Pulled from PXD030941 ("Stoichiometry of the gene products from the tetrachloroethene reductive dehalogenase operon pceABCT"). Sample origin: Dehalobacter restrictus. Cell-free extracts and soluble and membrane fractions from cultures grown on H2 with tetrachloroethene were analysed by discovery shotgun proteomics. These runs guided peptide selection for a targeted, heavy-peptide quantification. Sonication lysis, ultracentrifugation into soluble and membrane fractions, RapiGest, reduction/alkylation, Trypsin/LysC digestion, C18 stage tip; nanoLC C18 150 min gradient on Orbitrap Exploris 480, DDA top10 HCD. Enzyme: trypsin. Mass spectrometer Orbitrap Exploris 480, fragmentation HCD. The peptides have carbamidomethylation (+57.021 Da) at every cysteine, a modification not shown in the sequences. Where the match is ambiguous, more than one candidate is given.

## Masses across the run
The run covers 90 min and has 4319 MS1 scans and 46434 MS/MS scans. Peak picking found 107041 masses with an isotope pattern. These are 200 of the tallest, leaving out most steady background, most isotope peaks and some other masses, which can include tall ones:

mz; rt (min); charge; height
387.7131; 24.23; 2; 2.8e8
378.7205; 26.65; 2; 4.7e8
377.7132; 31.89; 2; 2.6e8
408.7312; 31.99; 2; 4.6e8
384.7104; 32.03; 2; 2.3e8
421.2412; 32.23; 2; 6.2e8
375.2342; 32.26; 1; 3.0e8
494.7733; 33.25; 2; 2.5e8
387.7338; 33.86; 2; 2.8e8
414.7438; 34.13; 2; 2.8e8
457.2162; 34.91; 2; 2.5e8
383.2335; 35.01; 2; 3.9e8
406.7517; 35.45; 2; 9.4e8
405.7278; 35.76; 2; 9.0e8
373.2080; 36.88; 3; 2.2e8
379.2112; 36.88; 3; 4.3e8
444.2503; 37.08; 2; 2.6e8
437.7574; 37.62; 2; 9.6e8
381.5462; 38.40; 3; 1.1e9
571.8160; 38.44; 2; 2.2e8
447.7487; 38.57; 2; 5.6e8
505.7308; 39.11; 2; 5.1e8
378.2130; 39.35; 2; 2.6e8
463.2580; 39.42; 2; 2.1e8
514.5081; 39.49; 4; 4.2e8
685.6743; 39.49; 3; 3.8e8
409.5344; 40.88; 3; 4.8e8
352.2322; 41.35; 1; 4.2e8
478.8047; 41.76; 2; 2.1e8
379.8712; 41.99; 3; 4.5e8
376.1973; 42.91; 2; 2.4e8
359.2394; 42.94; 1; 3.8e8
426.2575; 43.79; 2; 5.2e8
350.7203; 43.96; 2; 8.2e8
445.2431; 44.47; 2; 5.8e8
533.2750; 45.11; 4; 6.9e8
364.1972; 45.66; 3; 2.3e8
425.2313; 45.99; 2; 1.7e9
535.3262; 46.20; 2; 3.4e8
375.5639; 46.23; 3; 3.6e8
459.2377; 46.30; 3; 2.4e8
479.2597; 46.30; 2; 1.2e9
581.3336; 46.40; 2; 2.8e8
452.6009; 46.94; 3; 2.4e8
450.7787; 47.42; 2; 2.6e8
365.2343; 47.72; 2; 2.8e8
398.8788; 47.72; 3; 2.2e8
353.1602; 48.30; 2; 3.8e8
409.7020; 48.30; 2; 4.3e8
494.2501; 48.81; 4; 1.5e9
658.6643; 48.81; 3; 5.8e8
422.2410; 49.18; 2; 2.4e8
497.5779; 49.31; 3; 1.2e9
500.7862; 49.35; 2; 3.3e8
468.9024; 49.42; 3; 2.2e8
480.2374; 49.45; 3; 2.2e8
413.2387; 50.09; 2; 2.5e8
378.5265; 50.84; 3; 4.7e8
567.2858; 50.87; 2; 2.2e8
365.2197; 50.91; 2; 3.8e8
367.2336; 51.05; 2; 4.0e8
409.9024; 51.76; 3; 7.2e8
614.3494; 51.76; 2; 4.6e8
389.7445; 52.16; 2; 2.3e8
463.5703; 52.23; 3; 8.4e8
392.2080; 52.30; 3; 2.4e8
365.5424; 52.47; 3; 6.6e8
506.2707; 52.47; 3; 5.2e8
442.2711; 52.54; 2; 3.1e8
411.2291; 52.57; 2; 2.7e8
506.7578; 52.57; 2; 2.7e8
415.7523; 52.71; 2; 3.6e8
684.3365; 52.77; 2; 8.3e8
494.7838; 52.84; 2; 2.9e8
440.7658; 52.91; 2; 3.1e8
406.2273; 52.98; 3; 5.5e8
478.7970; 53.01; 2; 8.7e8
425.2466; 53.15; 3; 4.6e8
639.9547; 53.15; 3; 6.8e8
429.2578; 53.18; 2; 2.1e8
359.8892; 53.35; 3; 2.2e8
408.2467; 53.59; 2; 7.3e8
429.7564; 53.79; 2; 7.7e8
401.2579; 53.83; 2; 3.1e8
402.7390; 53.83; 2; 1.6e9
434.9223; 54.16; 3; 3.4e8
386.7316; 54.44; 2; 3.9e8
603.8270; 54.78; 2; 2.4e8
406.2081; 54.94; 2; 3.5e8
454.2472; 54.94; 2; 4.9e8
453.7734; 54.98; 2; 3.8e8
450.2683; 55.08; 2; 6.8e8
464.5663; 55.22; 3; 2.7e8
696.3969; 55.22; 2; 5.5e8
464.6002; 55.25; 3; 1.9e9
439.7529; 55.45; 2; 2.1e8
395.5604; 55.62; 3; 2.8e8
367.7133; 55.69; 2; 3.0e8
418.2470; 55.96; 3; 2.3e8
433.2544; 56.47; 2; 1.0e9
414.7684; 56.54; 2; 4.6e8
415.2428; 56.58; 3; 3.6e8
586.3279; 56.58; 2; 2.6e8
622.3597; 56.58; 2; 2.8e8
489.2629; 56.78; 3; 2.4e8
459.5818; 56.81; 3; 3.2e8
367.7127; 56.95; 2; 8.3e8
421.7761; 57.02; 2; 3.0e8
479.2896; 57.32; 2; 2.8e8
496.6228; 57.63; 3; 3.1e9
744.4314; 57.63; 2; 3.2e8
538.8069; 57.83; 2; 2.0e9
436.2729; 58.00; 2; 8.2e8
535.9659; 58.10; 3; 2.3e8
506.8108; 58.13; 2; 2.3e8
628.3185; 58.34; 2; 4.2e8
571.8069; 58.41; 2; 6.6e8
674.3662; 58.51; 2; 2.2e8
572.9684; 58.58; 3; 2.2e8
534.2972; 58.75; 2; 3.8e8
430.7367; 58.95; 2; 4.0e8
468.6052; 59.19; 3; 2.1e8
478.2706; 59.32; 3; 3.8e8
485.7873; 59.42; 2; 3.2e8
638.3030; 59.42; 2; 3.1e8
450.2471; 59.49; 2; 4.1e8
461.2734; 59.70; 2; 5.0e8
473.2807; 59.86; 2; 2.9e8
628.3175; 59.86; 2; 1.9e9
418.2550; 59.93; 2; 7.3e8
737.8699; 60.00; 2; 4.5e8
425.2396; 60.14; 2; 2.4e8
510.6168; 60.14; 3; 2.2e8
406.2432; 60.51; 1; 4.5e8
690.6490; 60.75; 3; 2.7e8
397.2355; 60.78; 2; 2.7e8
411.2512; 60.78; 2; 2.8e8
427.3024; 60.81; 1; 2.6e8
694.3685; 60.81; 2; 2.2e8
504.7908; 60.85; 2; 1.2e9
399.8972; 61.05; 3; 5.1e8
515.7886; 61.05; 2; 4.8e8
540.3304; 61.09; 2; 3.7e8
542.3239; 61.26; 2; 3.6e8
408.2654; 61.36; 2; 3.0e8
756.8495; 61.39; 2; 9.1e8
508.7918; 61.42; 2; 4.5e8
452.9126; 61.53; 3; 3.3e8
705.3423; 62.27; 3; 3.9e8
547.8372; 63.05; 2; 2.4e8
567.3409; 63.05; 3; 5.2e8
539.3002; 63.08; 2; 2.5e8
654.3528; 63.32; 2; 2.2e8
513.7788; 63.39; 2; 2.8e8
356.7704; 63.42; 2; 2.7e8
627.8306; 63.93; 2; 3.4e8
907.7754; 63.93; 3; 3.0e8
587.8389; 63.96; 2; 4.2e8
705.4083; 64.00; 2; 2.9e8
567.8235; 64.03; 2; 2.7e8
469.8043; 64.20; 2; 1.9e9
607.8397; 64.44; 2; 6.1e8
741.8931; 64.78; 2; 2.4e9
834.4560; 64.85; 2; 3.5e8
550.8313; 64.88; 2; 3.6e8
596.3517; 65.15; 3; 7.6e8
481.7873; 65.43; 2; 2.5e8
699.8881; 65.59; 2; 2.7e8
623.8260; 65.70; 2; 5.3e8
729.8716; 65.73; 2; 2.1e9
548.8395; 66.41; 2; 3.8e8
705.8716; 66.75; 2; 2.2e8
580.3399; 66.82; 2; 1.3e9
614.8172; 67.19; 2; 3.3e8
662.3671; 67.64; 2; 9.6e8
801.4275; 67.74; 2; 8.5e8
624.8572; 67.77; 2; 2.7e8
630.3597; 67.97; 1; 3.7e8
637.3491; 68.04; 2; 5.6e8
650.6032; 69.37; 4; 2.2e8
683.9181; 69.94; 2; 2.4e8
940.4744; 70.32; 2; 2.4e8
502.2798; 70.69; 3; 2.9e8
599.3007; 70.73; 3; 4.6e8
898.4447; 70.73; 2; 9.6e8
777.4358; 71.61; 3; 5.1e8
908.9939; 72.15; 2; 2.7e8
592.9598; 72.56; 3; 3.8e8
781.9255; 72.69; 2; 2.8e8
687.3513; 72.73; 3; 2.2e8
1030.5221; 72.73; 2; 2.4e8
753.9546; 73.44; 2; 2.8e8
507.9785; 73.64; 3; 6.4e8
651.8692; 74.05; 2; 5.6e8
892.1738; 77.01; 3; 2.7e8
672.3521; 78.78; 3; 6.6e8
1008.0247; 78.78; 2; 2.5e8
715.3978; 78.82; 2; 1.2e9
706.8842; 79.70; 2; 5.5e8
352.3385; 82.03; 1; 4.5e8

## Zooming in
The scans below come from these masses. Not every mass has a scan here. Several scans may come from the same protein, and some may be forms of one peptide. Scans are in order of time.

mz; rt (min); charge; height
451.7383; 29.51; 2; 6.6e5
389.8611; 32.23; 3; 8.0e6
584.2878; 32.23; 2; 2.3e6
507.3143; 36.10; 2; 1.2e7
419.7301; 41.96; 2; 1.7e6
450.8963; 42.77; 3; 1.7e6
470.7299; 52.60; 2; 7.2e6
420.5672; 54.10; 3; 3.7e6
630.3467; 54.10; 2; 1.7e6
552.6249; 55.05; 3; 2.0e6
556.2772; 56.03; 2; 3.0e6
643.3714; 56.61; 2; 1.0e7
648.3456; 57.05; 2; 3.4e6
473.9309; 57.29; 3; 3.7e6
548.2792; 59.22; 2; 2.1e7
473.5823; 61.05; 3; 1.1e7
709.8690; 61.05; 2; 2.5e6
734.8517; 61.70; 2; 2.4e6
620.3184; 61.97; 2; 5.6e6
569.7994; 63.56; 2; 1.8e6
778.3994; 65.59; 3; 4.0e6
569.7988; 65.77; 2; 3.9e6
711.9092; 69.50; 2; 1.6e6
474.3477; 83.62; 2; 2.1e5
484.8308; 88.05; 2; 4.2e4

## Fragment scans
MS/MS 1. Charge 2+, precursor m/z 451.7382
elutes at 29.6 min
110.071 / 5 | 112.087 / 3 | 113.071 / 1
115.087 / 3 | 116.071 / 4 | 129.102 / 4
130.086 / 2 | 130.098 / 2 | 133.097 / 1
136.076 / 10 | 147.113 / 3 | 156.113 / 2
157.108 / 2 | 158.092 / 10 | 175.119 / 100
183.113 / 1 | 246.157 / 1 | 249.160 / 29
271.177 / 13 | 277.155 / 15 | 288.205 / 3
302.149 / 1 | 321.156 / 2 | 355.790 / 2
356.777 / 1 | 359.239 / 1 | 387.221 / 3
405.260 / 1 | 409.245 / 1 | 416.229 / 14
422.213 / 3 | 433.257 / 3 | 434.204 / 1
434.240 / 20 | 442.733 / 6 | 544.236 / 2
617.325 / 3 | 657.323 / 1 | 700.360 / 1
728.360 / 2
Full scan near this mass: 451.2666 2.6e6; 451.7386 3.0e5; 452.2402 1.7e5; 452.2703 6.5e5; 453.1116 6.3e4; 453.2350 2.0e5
Ion assignments:
  175.119 y1+ +R
  246.157 y2+ +A
  359.239 y3+ +L
  617.325 y5+ +EE
  387.221 y6++ +R
  544.236 b4+
  657.323 b5+ +L
  728.360 b6+ +A
  157.108 y1-H2O+
  158.092 y1-NH3+
  700.360 a6+
  442.733 parent-H2O++
  112.087 immonium R-NH3
Candidate peptides:
* EREELAR (confidence 98%)
Protein: Putative pre-16S rRNA nuclease (ruvX, A0A857DNH0)

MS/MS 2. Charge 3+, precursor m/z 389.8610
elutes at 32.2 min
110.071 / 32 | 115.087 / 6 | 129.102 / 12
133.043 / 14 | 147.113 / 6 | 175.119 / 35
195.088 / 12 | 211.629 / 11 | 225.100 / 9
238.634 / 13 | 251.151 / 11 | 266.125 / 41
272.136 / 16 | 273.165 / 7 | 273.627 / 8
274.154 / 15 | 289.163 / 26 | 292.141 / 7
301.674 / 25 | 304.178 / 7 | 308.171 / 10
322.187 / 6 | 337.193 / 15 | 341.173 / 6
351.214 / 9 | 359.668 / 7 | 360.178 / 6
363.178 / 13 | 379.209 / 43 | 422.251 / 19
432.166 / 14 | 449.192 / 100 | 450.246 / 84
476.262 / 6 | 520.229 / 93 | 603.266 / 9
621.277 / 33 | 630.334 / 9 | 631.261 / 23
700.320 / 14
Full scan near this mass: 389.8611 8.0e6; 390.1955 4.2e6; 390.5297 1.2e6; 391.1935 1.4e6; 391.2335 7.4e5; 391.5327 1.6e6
Ion assignments:
  175.119 y1+ +R
  289.163 y2+ +N
  449.192 y3+ +C
  225.100 y3++
  520.229 y4+ +A
  621.277 y5+ +T
  359.668 y6++ +P
  266.125 b3+ +AGH
  379.209 b4+ +L
  450.246 b5+ +A
  274.154 b6++ +P
  272.136 y2-NH3+
  432.166 y3-NH3+
  603.266 y5-H2O+
  700.320 y6-H2O+
  630.334 b7-H2O+
  351.214 a4+
  422.251 a5+
  195.088 internal-GH
  251.151 internal-HL
  308.171 internal-GHL
  322.187 internal-HLA
  110.071 immonium H
  133.043 immonium C(cam)
Candidate peptides:
* AGHLAPTACNR (confidence 99%)
Protein: Nitroreductase (GQ588_03625, A0A857DGG2)

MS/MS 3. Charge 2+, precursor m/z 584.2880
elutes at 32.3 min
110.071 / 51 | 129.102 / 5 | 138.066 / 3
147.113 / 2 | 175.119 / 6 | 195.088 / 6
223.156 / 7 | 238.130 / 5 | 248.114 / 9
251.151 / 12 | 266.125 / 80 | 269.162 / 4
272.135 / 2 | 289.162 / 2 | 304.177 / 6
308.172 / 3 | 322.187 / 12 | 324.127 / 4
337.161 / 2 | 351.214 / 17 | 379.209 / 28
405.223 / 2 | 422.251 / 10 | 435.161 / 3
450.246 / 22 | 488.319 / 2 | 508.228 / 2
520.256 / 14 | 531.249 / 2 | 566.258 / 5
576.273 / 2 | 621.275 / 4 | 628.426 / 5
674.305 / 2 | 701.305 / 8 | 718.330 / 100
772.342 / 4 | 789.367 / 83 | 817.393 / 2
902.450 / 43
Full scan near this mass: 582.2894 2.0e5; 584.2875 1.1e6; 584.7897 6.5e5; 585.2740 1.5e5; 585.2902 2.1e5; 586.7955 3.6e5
The same neutral mass as scan 2, at another charge and at about the same time. Shared peaks include that scan's b3+, b4+, b5+, y1+, y2+ and y5+.
Ion assignments:
  175.119 y1+ +R
  289.162 y2+ +N
  621.275 y5+ +TAC
  718.330 y6+ +P
  789.367 y7+ +A
  902.450 y8+ +L
  520.256 y9++ +H
  266.125 b3+ +AGH
  379.209 b4+ +L
  450.246 b5+ +A
  272.135 y2-NH3+
  701.305 y6-NH3+
  772.342 y7-NH3+
  248.114 b3-H2O+
  238.130 a3+
  351.214 a4+
  422.251 a5+
  195.088 internal-GH
  223.156 internal-HL-CO
  251.151 internal-HL
  308.172 internal-GHL
  322.187 internal-HLA
  110.071 immonium H
Candidate peptides:
* AGHLAPTACNR (confidence 99%)
Protein: Nitroreductase (GQ588_03625, A0A857DGG2)

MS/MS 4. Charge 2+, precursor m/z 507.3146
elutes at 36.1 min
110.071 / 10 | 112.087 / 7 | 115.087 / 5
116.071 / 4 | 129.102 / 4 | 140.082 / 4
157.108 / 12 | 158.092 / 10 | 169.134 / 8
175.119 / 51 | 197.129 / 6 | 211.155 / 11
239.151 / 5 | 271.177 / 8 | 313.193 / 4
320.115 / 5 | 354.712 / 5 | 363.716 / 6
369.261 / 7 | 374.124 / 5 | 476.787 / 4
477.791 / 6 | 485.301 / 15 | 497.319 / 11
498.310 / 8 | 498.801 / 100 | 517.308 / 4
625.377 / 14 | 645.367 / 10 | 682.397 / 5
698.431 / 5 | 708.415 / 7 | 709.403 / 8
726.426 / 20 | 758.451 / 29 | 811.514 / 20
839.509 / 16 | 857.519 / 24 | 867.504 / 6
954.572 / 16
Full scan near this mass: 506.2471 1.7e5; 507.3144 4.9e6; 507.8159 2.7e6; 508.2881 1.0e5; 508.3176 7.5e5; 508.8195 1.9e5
Ion assignments:
  175.119 y1+ +R
  517.308 y4+ +QTI
  645.367 y5+ +Q
  758.451 y6+ +I
  857.519 y7+ +V
  369.261 b3+ +RVI
  497.319 b4+ +Q
  625.377 b5+ +Q
  313.193 b5++
  726.426 b6+ +T
  363.716 b6++
  839.509 b7+ +I
  157.108 y1-H2O+
  158.092 y1-NH3+
  271.177 y2-NH3+
  239.151 b2-NH3+
  708.415 b6-H2O+
  709.403 b6-NH3+
  354.712 b6-H2O++
  698.431 a6+
  811.514 a7+
  498.310 parent-H2O++
  498.801 parent-NH3++
  112.087 immonium R-NH3
Candidate peptides:
* RVIQQTIR (confidence 99%)
Protein: Acetyl-coenzyme A carboxylase carboxyl transferase subunit beta (accD, A0A857DL89)

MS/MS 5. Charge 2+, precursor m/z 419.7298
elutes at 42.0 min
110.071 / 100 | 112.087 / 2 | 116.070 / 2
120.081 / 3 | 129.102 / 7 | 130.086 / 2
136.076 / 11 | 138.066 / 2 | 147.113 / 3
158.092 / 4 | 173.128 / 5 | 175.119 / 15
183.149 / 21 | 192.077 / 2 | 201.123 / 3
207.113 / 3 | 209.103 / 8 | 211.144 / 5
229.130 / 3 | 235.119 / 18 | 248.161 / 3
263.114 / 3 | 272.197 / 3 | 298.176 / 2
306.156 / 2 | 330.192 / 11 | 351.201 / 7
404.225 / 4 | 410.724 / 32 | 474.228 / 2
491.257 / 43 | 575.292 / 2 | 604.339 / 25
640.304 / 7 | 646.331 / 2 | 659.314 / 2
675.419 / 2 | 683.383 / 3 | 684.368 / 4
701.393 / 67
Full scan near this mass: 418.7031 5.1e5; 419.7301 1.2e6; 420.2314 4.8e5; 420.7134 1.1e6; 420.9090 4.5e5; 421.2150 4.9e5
Ion assignments:
  175.119 y1+ +R
  404.225 y4+ +SAA
  491.257 y5+ +S
  604.339 y6+ +I
  701.393 y7+ +P
  351.201 y7++
  235.119 b2+ +HP
  158.092 y1-NH3+
  229.130 y2-NH3+
  474.228 y5-NH3+
  683.383 y7-H2O+
  684.368 y7-NH3+
  330.192 b3-H2O+
  575.292 b6-H2O+
  646.331 b7-H2O+
  410.724 parent-H2O++
  173.128 internal-IS-CO
  183.149 internal-PI-CO
  201.123 internal-IS
  211.144 internal-PI
  298.176 internal-PIS
  110.071 immonium H
  112.087 immonium R-NH3
Candidate peptides:
* HPISSAAR (confidence 99%)

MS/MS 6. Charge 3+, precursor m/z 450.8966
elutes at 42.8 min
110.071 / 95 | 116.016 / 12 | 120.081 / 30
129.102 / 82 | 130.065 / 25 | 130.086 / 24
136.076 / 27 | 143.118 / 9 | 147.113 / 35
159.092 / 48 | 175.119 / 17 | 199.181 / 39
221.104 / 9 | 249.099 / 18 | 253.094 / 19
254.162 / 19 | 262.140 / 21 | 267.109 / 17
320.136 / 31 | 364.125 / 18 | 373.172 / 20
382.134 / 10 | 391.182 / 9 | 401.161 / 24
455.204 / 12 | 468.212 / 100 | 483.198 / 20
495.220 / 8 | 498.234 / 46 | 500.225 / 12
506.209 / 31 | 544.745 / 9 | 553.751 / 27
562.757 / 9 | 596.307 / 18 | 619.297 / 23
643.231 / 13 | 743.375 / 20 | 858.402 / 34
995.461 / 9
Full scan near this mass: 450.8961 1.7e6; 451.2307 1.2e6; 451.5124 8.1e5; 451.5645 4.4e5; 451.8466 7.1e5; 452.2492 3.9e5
Ion assignments: -
Candidate peptides: no peptide assigned

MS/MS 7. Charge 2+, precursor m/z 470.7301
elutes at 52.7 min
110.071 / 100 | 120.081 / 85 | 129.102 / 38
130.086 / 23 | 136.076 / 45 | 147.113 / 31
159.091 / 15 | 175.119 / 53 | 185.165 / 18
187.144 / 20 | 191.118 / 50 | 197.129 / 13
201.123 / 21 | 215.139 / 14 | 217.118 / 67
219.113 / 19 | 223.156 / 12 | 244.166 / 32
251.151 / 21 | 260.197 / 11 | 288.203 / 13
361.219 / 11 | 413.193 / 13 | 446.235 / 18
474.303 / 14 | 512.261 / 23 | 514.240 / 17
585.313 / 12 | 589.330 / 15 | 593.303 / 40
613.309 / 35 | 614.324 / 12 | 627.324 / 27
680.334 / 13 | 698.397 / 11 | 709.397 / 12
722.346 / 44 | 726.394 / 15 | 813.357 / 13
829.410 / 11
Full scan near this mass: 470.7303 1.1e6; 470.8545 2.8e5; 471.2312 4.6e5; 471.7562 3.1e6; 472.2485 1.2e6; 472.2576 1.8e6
Ion assignments:
  175.119 y1+ +R
  446.235 y4+ +AAE
  593.303 y5+ +F
  722.346 y6+ +E
  219.113 b2+ +AF
  191.118 a2+
  120.081 immonium F
Candidate peptides:
* AFEFAAER (confidence 98%)
Protein: Acetyl-coenzyme A carboxylase carboxyl transferase subunit beta (accD, A0A857DL89)

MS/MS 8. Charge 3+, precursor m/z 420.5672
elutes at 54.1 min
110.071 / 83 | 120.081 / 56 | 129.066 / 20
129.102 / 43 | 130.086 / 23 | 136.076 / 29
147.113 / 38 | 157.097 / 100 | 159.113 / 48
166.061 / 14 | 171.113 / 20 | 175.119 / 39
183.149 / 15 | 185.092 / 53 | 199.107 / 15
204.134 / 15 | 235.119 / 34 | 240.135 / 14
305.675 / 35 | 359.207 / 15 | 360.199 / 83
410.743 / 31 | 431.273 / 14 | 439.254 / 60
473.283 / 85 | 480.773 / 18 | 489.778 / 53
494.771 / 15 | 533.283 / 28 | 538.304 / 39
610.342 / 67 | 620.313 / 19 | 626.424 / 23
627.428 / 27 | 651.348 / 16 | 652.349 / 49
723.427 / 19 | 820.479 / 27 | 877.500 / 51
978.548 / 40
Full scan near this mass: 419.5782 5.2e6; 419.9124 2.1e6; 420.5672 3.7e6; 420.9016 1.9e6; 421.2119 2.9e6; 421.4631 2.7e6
Ion assignments:
  175.119 y1+ +R
  360.199 y4+ +GGA
  473.283 y5+ +I
  610.342 y6+ +H
  305.675 y6++
  723.427 y7+ +L
  820.479 y8+ +P
  410.743 y8++
  877.500 y9+ +G
  439.254 y9++
  978.548 y10+ +T
  489.778 y10++
  538.304 y11++ +P
  359.207 y11+++
  185.092 b2+ +PS
  480.773 y10-H2O++
  157.097 a2+
  129.066 internal-GA
  171.113 internal-IG
  199.107 internal-PT
  110.071 immonium H
Candidate peptides:
* PSPTGPLHIGGAR (confidence 99%)

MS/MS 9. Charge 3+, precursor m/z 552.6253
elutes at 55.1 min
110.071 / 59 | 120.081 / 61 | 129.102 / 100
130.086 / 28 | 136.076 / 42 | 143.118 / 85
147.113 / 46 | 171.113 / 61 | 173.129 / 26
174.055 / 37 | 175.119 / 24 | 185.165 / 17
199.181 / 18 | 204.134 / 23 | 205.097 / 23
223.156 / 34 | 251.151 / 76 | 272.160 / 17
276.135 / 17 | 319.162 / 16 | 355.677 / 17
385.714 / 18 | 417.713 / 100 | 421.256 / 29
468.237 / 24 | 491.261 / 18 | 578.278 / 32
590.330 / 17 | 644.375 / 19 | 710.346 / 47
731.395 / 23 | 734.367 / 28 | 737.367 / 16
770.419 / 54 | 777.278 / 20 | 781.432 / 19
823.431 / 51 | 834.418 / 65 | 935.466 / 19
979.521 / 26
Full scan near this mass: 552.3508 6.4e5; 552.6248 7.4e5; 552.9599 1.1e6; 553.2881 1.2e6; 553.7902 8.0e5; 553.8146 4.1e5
Ion assignments: -
Candidate peptides: unassigned
Part of the spectrum fits: GITPM(ox)VSAWK (2+, m/z 553.29): y1+ 147.113, b2+ 171.113, b3+ 272.160, y4+ 491.261, y5+ 590.330, y6+ 737.367, y7+ 834.418, y8+ 935.466

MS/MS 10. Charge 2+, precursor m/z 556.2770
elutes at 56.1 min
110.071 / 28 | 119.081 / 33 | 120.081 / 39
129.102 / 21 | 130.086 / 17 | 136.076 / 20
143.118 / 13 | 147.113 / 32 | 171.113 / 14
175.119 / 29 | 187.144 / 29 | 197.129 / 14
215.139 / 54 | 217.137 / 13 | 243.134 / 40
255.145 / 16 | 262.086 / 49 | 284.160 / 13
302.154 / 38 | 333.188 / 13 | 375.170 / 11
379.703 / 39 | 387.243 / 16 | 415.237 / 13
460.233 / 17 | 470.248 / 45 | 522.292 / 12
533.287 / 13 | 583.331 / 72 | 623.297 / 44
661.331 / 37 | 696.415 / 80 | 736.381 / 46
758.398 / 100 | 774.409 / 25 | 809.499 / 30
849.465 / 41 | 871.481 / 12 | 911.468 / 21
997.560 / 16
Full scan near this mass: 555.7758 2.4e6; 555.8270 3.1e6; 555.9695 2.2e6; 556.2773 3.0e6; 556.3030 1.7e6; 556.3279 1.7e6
Ion assignments:
  175.119 y1+ +R
  460.233 y4+ +GMP
  623.297 y5+ +Y
  736.381 y6+ +I
  849.465 y7+ +I
  262.086 b2+ +TC
  375.170 b3+ +I
  255.145 y2-NH3+
  136.076 immonium Y
Candidate peptides:
* TCIIYGMPR selected as M+1 (confidence 90%)
Probably co-isolated: LGMIILHTGR (2+, m/z 555.83): b2+ 171.113, b3+ 302.154, y3+ 333.188, b4+ 415.237, y4+ 470.248, y5+ 583.331, y6+ 696.415, y7+ 809.499, y9+ 997.560

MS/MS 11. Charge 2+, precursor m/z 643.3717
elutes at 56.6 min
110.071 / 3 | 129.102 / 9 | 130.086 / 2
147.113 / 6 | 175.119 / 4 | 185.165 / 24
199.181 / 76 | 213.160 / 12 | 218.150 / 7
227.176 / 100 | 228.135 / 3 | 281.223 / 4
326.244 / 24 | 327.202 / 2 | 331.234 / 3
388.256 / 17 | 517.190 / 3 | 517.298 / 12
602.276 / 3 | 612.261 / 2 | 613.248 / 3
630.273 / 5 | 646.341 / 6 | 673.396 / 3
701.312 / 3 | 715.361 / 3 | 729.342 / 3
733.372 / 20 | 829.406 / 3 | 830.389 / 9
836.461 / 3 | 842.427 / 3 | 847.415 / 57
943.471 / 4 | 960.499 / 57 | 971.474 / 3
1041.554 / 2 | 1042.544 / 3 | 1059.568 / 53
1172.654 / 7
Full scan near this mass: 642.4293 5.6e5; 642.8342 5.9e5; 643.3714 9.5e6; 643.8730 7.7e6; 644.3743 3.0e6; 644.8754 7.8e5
Ion assignments:
  147.113 y1+ +K
  218.150 y2+ +A
  331.234 y3+ +L
  388.256 y4+ +G
  517.298 y5+ +E
  646.341 y6+ +E
  733.372 y7+ +S
  847.415 y8+ +N
  960.499 y9+ +I
  1059.568 y10+ +V
  1172.654 y11+ +L
  227.176 b2+ +IL
  326.244 b3+ +V
  129.102 y1-H2O+
  130.086 y1-NH3+
  715.361 y7-H2O+
  829.406 y8-H2O+
  830.389 y8-NH3+
  943.471 y9-NH3+
  1041.554 y10-H2O+
  1042.544 y10-NH3+
  199.181 a2+
  185.165 internal-LV-CO
  213.160 internal-LV
  228.135 internal-IN
  327.202 internal-VIN
Candidate peptides:
* ILVINSEEGLAK (confidence 99%)
Protein: Nitroreductase (GQ588_03625, A0A857DGG2)

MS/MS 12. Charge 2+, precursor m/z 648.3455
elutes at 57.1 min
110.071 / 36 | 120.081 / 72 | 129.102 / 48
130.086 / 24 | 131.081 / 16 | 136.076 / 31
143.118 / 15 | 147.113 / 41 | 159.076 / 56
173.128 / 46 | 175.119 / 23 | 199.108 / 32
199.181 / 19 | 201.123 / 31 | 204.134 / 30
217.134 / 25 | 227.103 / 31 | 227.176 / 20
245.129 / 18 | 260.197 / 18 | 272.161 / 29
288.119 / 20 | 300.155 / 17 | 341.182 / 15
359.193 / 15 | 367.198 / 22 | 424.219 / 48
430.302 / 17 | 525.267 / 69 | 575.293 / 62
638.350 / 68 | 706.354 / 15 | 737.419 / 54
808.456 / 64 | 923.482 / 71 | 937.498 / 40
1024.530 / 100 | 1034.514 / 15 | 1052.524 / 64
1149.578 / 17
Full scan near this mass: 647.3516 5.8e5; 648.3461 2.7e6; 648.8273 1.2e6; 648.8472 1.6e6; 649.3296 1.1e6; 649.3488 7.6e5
Ion assignments:
  147.113 y1+ +K
  204.134 y2+ +G
  367.198 y3+ +Y
  424.219 y4+ +G
  525.267 y5+ +T
  638.350 y6+ +L
  737.419 y7+ +V
  808.456 y8+ +A
  937.498 y9+ +E
  1024.530 y10+ +S
  159.076 b2+ +TG
  272.161 b3+ +L
  359.193 b4+ +S
  1149.578 b12+
  129.102 y1-H2O+
  130.086 y1-NH3+
  341.182 b4-H2O+
  131.081 a2+
  173.128 internal-LS-CO
  201.123 internal-LS
  288.119 internal-SEA
  300.155 internal-EAV
  136.076 immonium Y
Candidate peptides:
* TGLSEAVLTGYGK (confidence 99%)
Protein: Acetyl-coenzyme A carboxylase carboxyl transferase subunit beta (accD, A0A857DL89)

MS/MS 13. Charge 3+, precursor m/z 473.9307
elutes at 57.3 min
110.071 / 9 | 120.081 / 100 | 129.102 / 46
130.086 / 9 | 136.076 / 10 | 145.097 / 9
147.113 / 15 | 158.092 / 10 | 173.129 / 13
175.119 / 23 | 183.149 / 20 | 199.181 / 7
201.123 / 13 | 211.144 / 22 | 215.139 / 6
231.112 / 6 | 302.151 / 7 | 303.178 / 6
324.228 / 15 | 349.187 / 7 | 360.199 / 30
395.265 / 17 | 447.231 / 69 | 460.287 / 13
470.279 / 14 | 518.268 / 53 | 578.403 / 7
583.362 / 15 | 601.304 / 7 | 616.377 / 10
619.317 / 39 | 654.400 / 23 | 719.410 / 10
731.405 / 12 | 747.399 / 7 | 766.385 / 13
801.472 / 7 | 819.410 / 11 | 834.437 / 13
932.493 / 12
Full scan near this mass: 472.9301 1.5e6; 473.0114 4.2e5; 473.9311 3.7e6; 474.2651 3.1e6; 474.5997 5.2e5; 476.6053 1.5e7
Ion assignments:
  175.119 y1+ +R
  303.178 y3+ +GA
  360.199 y4+ +G
  447.231 y5+ +S
  518.268 y6+ +A
  619.317 y7+ +T
  766.385 y8+ +F
  470.279 b4+
  583.362 b5+ +I
  654.400 b6+ +A
  801.472 b7+ +F
  158.092 y1-NH3+
  601.304 y7-H2O+
  819.410 y9-H2O+
  932.493 y10-H2O+
  183.149 internal-PI-CO
  211.144 internal-PI
  324.228 internal-PII
  395.265 internal-PIIA
  120.081 immonium F
Candidate peptides:
* KMPIIAFTASGGAR (confidence 99%)
Protein: Acetyl-coenzyme A carboxylase carboxyl transferase subunit beta (accD, A0A857DL89)

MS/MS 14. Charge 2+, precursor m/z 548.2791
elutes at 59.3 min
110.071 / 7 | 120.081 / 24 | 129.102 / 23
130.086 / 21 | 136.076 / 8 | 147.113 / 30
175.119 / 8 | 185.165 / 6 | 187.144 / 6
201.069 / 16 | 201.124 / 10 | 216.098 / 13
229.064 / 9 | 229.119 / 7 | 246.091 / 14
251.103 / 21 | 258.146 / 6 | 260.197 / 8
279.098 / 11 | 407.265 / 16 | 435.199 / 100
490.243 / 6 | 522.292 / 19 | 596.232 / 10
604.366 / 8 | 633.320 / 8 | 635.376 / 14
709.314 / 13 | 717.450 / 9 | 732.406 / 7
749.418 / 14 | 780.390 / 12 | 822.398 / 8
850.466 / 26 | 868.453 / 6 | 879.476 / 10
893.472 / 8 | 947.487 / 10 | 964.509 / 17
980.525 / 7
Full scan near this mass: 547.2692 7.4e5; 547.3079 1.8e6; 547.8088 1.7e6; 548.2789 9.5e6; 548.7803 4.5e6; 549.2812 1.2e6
Ion assignments:
  147.113 y1+ +K
  260.197 y2+ +L
  407.265 y3+ +F
  522.292 y4+ +D
  635.376 y5+ +I
  749.418 y6+ +N
  850.466 y7+ +T
  964.509 y8+ +N
  246.091 b2+ +MN
  129.102 y1-H2O+
  130.086 y1-NH3+
  947.487 y8-NH3+
  229.064 b2-NH3+
  120.081 immonium F
Candidate peptides:
* MNTNIDFLK (confidence 99%)
Protein: Nitroreductase (GQ588_03625, A0A857DGG2)

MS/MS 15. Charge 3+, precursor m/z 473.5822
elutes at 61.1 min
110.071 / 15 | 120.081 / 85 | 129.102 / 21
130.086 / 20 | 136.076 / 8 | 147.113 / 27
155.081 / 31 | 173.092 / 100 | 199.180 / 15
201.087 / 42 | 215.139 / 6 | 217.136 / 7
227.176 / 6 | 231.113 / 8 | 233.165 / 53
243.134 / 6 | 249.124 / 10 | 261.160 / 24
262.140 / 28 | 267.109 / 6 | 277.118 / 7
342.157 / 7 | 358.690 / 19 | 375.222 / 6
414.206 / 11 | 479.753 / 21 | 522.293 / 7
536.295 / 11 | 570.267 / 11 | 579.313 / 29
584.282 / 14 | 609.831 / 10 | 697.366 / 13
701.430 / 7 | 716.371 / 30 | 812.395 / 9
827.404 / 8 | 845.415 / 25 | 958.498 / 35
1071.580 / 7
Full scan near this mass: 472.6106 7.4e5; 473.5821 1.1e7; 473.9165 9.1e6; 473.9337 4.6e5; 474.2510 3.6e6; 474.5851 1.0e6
Ion assignments:
  147.113 y1+ +K
  262.140 y2+ +D
  375.222 y3+ +I
  522.293 y4+ +F
  579.313 y5+ +G
  716.371 y6+ +H
  358.690 y6++
  845.415 y7+ +E
  958.498 y8+ +L
  479.753 y8++
  1071.580 y9+ +L
  536.295 y9++
  609.831 y10++ +F
  201.087 b2+ +AE
  129.102 y1-H2O+
  130.086 y1-NH3+
  827.404 y7-H2O+
  414.206 y7-H2O++
  173.092 a2+
  199.180 internal-LL-CO
  215.139 internal-LE-CO
  227.176 internal-LL
  233.165 internal-FL-CO
  243.134 internal-LE
  249.124 internal-EF-CO
  261.160 internal-FL
  267.109 internal-EH
  277.118 internal-EF
  342.157 internal-HGF
  110.071 immonium H
  120.081 immonium F
Candidate peptides:
* AEFLLEHGFIDK (confidence 99%)
Protein: Acetyl-coenzyme A carboxylase carboxyl transferase subunit beta (accD, A0A857DL89)

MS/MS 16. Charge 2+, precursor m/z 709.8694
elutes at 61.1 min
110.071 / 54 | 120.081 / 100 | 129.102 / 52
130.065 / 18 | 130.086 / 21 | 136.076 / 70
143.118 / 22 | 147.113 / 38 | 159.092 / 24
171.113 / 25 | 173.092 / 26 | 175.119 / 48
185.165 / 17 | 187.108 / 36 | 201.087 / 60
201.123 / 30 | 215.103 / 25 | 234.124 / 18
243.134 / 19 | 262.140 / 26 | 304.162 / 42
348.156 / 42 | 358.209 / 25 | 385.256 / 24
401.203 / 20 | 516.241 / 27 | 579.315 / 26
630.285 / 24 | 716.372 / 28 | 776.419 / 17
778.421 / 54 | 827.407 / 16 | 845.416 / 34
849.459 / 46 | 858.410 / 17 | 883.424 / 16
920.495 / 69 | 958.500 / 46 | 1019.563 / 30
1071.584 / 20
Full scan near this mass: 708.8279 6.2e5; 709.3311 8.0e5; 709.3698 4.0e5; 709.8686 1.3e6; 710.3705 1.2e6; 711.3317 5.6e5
Same neutral mass as scan 15, at another charge and at about the same time. The peaks in common include that scan's b2+, y1+, y2+, y5+, y6+, y7+, y8+ and y9+.
Ion assignments:
  147.113 y1+ +K
  262.140 y2+ +D
  579.315 y5+ +GFI
  716.372 y6+ +H
  845.416 y7+ +E
  958.500 y8+ +L
  1071.584 y9+ +L
  201.087 b2+ +AE
  348.156 b3+ +F
  129.102 y1-H2O+
  130.086 y1-NH3+
  827.407 y7-H2O+
  173.092 a2+
  110.071 immonium H
  120.081 immonium F
Candidate peptides:
* AEFLLEHGFIDK (confidence 99%)
Protein: Acetyl-coenzyme A carboxylase carboxyl transferase subunit beta (accD, A0A857DL89)

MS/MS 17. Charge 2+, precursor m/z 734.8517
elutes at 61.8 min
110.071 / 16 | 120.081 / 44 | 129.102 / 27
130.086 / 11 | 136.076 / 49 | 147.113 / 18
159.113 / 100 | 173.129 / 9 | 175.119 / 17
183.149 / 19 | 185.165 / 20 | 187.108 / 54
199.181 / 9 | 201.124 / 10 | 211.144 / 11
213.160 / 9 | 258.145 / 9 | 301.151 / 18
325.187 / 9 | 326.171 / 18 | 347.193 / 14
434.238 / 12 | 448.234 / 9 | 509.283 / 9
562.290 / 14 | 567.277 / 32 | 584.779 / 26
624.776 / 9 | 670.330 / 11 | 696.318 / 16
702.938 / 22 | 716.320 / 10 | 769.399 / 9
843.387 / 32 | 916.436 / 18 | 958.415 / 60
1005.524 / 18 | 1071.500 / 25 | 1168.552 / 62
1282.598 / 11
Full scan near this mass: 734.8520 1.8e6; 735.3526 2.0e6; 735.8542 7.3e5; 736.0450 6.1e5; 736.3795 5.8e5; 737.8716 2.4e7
Ion assignments:
  147.113 y1+ +K
  347.193 y3+ +AE
  567.277 y5+ +GY
  696.318 y6+ +E
  843.387 y7+ +F
  958.415 y8+ +D
  1071.500 y9+ +L
  1168.552 y10+ +P
  584.779 y10++
  1282.598 y11+ +N
  187.108 b2+ +SV
  301.151 b3+ +N
  129.102 y1-H2O+
  130.086 y1-NH3+
  258.145 y2-H2O+
  159.113 a2+
  183.149 internal-PL-CO
  211.144 internal-PL
  325.187 internal-NPL
  326.171 internal-PLD
  120.081 immonium F
  136.076 immonium Y
Candidate peptides:
* SVNPLDFEGYAEK (confidence 99%)
Protein: Acetyl-coenzyme A carboxylase carboxyl transferase subunit beta (accD, A0A857DL89)

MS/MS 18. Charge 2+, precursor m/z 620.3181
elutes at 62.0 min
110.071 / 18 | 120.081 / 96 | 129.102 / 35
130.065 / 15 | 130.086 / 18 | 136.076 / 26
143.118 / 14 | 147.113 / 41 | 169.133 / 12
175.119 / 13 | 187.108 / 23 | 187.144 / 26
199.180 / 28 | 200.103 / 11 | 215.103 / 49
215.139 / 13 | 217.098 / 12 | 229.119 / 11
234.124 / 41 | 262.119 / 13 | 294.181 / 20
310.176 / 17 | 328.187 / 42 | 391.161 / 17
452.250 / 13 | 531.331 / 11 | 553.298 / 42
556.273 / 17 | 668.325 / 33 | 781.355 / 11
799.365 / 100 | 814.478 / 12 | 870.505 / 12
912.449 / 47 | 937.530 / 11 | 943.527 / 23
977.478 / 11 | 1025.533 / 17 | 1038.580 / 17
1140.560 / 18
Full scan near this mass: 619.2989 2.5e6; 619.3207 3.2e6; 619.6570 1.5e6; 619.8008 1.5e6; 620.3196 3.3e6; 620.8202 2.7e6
Ion assignments:
  147.113 y1+ +K
  294.181 y2+ +F
  452.250 y4+ +GT
  553.298 y5+ +T
  668.325 y6+ +D
  799.365 y7+ +M
  912.449 y8+ +I
  1025.533 y9+ +L
  1140.560 y10+ +D
  215.103 b2+ +VD
  328.187 b3+ +L
  129.102 y1-H2O+
  130.086 y1-NH3+
  781.355 y7-H2O+
  310.176 b3-H2O+
  187.108 a2+
  229.119 internal-DL
  120.081 immonium F
Candidate peptides:
* VDLIMDTGTFK (confidence 99%)
Protein: Acetyl-coenzyme A carboxylase carboxyl transferase subunit beta (accD, A0A857DL89)

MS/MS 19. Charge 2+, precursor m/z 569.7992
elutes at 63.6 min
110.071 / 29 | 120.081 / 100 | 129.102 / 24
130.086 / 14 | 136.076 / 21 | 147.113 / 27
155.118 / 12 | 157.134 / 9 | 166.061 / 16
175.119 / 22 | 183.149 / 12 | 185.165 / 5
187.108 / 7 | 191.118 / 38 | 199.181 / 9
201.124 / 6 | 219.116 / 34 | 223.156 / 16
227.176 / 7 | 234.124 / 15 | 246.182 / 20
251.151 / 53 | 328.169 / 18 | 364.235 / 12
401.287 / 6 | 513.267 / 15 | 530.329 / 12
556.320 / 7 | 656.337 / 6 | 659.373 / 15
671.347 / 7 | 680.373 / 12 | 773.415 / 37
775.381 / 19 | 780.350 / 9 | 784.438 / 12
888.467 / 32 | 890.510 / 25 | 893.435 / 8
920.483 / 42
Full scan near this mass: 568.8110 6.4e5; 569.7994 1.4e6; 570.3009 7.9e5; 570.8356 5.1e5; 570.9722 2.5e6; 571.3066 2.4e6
Ion assignments:
  175.119 y1+ +R
  401.287 y3+ +LL
  530.329 y4+ +E
  659.373 y5+ +E
  773.415 y6+ +N
  920.483 y7+ +F
  219.116 b2+ +AF
  191.118 a2+
  120.081 immonium F
Candidate peptides:
* AFFNEELLR (confidence 99%)
Protein: Diguanylate cyclase (GQ588_00720, A0A857DEL1)

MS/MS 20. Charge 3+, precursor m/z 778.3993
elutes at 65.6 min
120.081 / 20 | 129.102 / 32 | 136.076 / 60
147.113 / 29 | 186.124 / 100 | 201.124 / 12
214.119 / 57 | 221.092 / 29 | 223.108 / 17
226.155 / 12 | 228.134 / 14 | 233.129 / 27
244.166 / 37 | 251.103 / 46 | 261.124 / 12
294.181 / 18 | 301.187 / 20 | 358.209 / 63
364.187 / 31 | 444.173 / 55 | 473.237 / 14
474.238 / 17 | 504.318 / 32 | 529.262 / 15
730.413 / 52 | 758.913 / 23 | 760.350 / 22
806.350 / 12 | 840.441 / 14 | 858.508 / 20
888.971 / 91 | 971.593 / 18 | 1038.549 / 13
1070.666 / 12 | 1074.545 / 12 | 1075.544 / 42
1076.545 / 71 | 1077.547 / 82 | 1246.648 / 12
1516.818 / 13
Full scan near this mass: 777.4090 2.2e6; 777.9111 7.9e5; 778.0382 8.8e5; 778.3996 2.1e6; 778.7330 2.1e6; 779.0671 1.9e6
Ion assignments:
  147.113 y1+ +K
  294.181 y2+ +F
  504.318 y4+ +PL
  730.413 y6+ +PE
  858.508 y7+ +K
  971.593 y8+ +L
  1070.666 y9+ +V
  1516.818 y15+
  758.913 y15++
  840.441 y16++ +Y
  888.971 y17++ +P
  214.119 b2+ +NV
  444.173 b4+ +DD
  129.102 y1-H2O+
  186.124 a2+
  221.092 internal-YG
  226.155 internal-KP
  233.129 internal-PY-CO
  261.124 internal-PY
  120.081 immonium F
  136.076 immonium Y
Candidate peptides:
* NVDDIPYGGGSGMVLKPEPLFK (confidence 99%)
Protein: tRNA (guanine-N(1)-)-methyltransferase (trmD, A0A857DH92)

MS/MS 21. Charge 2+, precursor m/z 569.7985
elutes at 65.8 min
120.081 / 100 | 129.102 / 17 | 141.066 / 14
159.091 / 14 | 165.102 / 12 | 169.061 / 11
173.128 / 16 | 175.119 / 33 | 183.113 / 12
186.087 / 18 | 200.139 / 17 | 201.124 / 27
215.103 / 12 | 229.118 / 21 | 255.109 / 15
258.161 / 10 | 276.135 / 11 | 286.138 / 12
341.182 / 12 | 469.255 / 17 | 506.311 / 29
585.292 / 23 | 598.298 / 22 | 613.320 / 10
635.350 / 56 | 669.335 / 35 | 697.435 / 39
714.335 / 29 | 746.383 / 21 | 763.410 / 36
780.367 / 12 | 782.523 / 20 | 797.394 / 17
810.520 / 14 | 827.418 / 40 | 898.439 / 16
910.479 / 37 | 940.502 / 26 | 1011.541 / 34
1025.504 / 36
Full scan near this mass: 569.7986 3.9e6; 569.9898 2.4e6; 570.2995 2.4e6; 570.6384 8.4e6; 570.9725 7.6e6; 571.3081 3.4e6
Ion assignments:
  175.119 y1+ +R
  506.311 y4+ +AFL
  635.350 y5+ +E
  763.410 y6+ +Q
  910.479 y7+ +F
  1025.504 y8+ +D
  229.118 b2+ +LD
  746.383 y6-NH3+
  201.124 a2+
  276.135 internal-FQ
  120.081 immonium F
Candidate peptides:
* LDFQEAFLR (confidence 99%)
Protein: SynChlorMet cassette protein ScmC (GQ588_10030, A0A857DMJ3)
Probably co-isolated: LRVGLTGLTQAEFFR (3+, m/z 569.99): y3+ 469.255, y4+ 598.298, y5+ 669.335, b7+ 697.435, y6+ 797.394, b8+ 810.520, y7+ 898.439

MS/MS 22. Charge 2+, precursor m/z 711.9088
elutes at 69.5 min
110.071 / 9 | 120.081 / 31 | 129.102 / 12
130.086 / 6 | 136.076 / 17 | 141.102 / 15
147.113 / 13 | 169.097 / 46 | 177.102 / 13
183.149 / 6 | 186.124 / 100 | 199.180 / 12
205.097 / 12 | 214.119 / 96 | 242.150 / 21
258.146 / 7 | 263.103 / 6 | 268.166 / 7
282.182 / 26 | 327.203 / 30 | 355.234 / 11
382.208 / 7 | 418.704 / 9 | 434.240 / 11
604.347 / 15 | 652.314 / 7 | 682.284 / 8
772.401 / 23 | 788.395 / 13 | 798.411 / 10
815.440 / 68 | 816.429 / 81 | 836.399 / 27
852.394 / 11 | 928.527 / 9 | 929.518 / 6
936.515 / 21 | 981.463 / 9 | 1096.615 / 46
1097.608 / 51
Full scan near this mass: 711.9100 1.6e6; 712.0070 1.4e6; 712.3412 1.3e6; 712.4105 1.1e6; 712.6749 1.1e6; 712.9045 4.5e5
Ion assignments:
  147.113 y1+ +K
  434.240 y3+ +WT
  604.347 y5+ +GL
  815.440 y7+ +PN
  928.527 y8+ +I
  1096.615 y10+ +PA
  214.119 b2+ +NV
  327.203 b3+ +L
  129.102 y1-H2O+
  130.086 y1-NH3+
  798.411 y7-NH3+
  186.124 a2+
  141.102 internal-PA-CO
  169.097 internal-PA
  282.182 internal-LPA
  382.208 internal-IPNG
Candidate peptides:
* NVLPAIPNGLWTK (confidence 99%)
Protein: Acetyl-coenzyme A carboxylase carboxyl transferase subunit beta (accD, A0A857DL89)

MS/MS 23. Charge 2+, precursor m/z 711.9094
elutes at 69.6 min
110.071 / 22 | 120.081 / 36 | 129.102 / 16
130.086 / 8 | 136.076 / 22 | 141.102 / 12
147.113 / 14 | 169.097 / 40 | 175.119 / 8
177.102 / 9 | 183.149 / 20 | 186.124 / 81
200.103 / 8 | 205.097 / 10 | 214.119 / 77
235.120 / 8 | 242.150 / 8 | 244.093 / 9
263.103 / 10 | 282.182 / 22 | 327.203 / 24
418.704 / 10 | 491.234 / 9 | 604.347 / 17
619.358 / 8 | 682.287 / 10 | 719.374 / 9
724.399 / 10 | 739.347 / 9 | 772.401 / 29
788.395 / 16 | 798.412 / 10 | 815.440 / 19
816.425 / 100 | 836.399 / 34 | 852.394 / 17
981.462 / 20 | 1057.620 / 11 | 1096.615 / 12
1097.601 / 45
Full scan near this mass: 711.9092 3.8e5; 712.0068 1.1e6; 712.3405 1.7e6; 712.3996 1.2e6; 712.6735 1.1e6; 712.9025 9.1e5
Same precursor as scan 22 and at about the same time. The peaks in common include scan 22's b2+, b3+, y1+, y5+, y7+ and y10+.
Ion assignments:
  147.113 y1+ +K
  604.347 y5+
  815.440 y7+ +PN
  1096.615 y10+ +PAI
  214.119 b2+ +NV
  327.203 b3+ +L
  129.102 y1-H2O+
  130.086 y1-NH3+
  798.412 y7-NH3+
  186.124 a2+
  282.182 internal-LPA
Candidate peptides:
* NVLPAIPNGLWTK (confidence 90%)
Protein: Acetyl-coenzyme A carboxylase carboxyl transferase subunit beta (accD, A0A857DL89)

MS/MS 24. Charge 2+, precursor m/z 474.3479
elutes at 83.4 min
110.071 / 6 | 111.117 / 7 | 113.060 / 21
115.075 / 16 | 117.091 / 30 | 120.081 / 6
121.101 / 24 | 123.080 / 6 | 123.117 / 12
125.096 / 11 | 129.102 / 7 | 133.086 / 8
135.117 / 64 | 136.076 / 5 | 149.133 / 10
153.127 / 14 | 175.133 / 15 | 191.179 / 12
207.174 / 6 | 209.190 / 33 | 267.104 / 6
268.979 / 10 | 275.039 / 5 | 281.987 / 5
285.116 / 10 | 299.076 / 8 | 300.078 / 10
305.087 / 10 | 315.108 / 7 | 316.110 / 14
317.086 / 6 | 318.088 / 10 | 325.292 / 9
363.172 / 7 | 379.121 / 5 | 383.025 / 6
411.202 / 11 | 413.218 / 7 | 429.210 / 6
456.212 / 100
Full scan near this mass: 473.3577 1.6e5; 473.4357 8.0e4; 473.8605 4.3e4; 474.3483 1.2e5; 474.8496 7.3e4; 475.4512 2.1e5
Ion assignments: -
Candidate peptides: no reliable match

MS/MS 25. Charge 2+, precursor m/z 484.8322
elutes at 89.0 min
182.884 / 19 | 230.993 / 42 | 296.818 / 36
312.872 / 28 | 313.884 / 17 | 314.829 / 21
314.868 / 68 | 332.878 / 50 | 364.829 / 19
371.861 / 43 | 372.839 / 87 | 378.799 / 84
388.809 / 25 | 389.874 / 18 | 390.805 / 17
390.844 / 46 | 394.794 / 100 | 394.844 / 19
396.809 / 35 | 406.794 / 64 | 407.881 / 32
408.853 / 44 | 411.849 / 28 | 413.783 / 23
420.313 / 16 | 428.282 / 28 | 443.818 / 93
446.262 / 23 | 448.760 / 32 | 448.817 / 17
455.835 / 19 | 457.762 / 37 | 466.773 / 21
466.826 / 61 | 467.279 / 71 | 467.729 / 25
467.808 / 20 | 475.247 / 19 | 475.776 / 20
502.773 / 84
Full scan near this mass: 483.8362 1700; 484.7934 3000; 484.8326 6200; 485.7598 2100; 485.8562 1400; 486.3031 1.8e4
Ion assignments: -
Candidate peptides: unknown

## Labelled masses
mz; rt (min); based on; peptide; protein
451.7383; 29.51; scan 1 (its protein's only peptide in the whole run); EREELAR; ruvX (rests on one peptide)
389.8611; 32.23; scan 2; AGHLAPTACNR; Nitroreductase (A0A857DGG2)
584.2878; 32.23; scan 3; AGHLAPTACNR; Nitroreductase (A0A857DGG2)
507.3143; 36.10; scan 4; RVIQQTIR; accD
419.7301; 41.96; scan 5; HPISSAAR; -
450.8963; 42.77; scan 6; unlabelled; -
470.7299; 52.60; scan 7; AFEFAAER; accD
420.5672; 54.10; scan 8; PSPTGPLHIGGAR; -
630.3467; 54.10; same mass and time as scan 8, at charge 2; PSPTGPLHIGGAR; -
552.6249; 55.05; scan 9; unlabelled; -
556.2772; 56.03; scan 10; TCIIYGMPR selected as M+1; -
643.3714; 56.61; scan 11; ILVINSEEGLAK; Nitroreductase (A0A857DGG2)
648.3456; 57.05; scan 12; TGLSEAVLTGYGK; accD
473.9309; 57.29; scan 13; KMPIIAFTASGGAR; accD
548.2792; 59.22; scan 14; MNTNIDFLK; Nitroreductase (A0A857DGG2)
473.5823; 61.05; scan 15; AEFLLEHGFIDK; accD
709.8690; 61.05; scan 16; AEFLLEHGFIDK; accD
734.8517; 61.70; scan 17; SVNPLDFEGYAEK; accD
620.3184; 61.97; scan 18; VDLIMDTGTFK; accD
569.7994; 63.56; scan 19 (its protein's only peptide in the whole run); AFFNEELLR; Diguanylate cyclase (A0A857DEL1) (rests on one peptide)
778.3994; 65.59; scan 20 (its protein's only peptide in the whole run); NVDDIPYGGGSGMVLKPEPLFK; trmD (rests on one peptide)
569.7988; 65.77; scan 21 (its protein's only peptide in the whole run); LDFQEAFLR; SynChlorMet cassette protein ScmC (A0A857DMJ3) (rests on one peptide)
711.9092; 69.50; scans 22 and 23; NVLPAIPNGLWTK; accD
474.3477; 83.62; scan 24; unlabelled; -
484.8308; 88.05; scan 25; unlabelled; -

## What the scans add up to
- Scans 2, 3, 11 and 14: 3 peptides of Nitroreductase (GQ588_03625, A0A857DGG2). These scans cover residues 1-9, 36-46 and 51-62 of its 176 residues.
- Scans 4, 7, 12, 13, 15, 16, 17, 18, 22 and 23: 8 peptides of Acetyl-coenzyme A carboxylase carboxyl transferase subunit beta (accD, A0A857DL89). These scans cover residues 35-47, 82-92, 100-112, 120-132, 163-184, 249-256 and 266-277 of its 298 residues.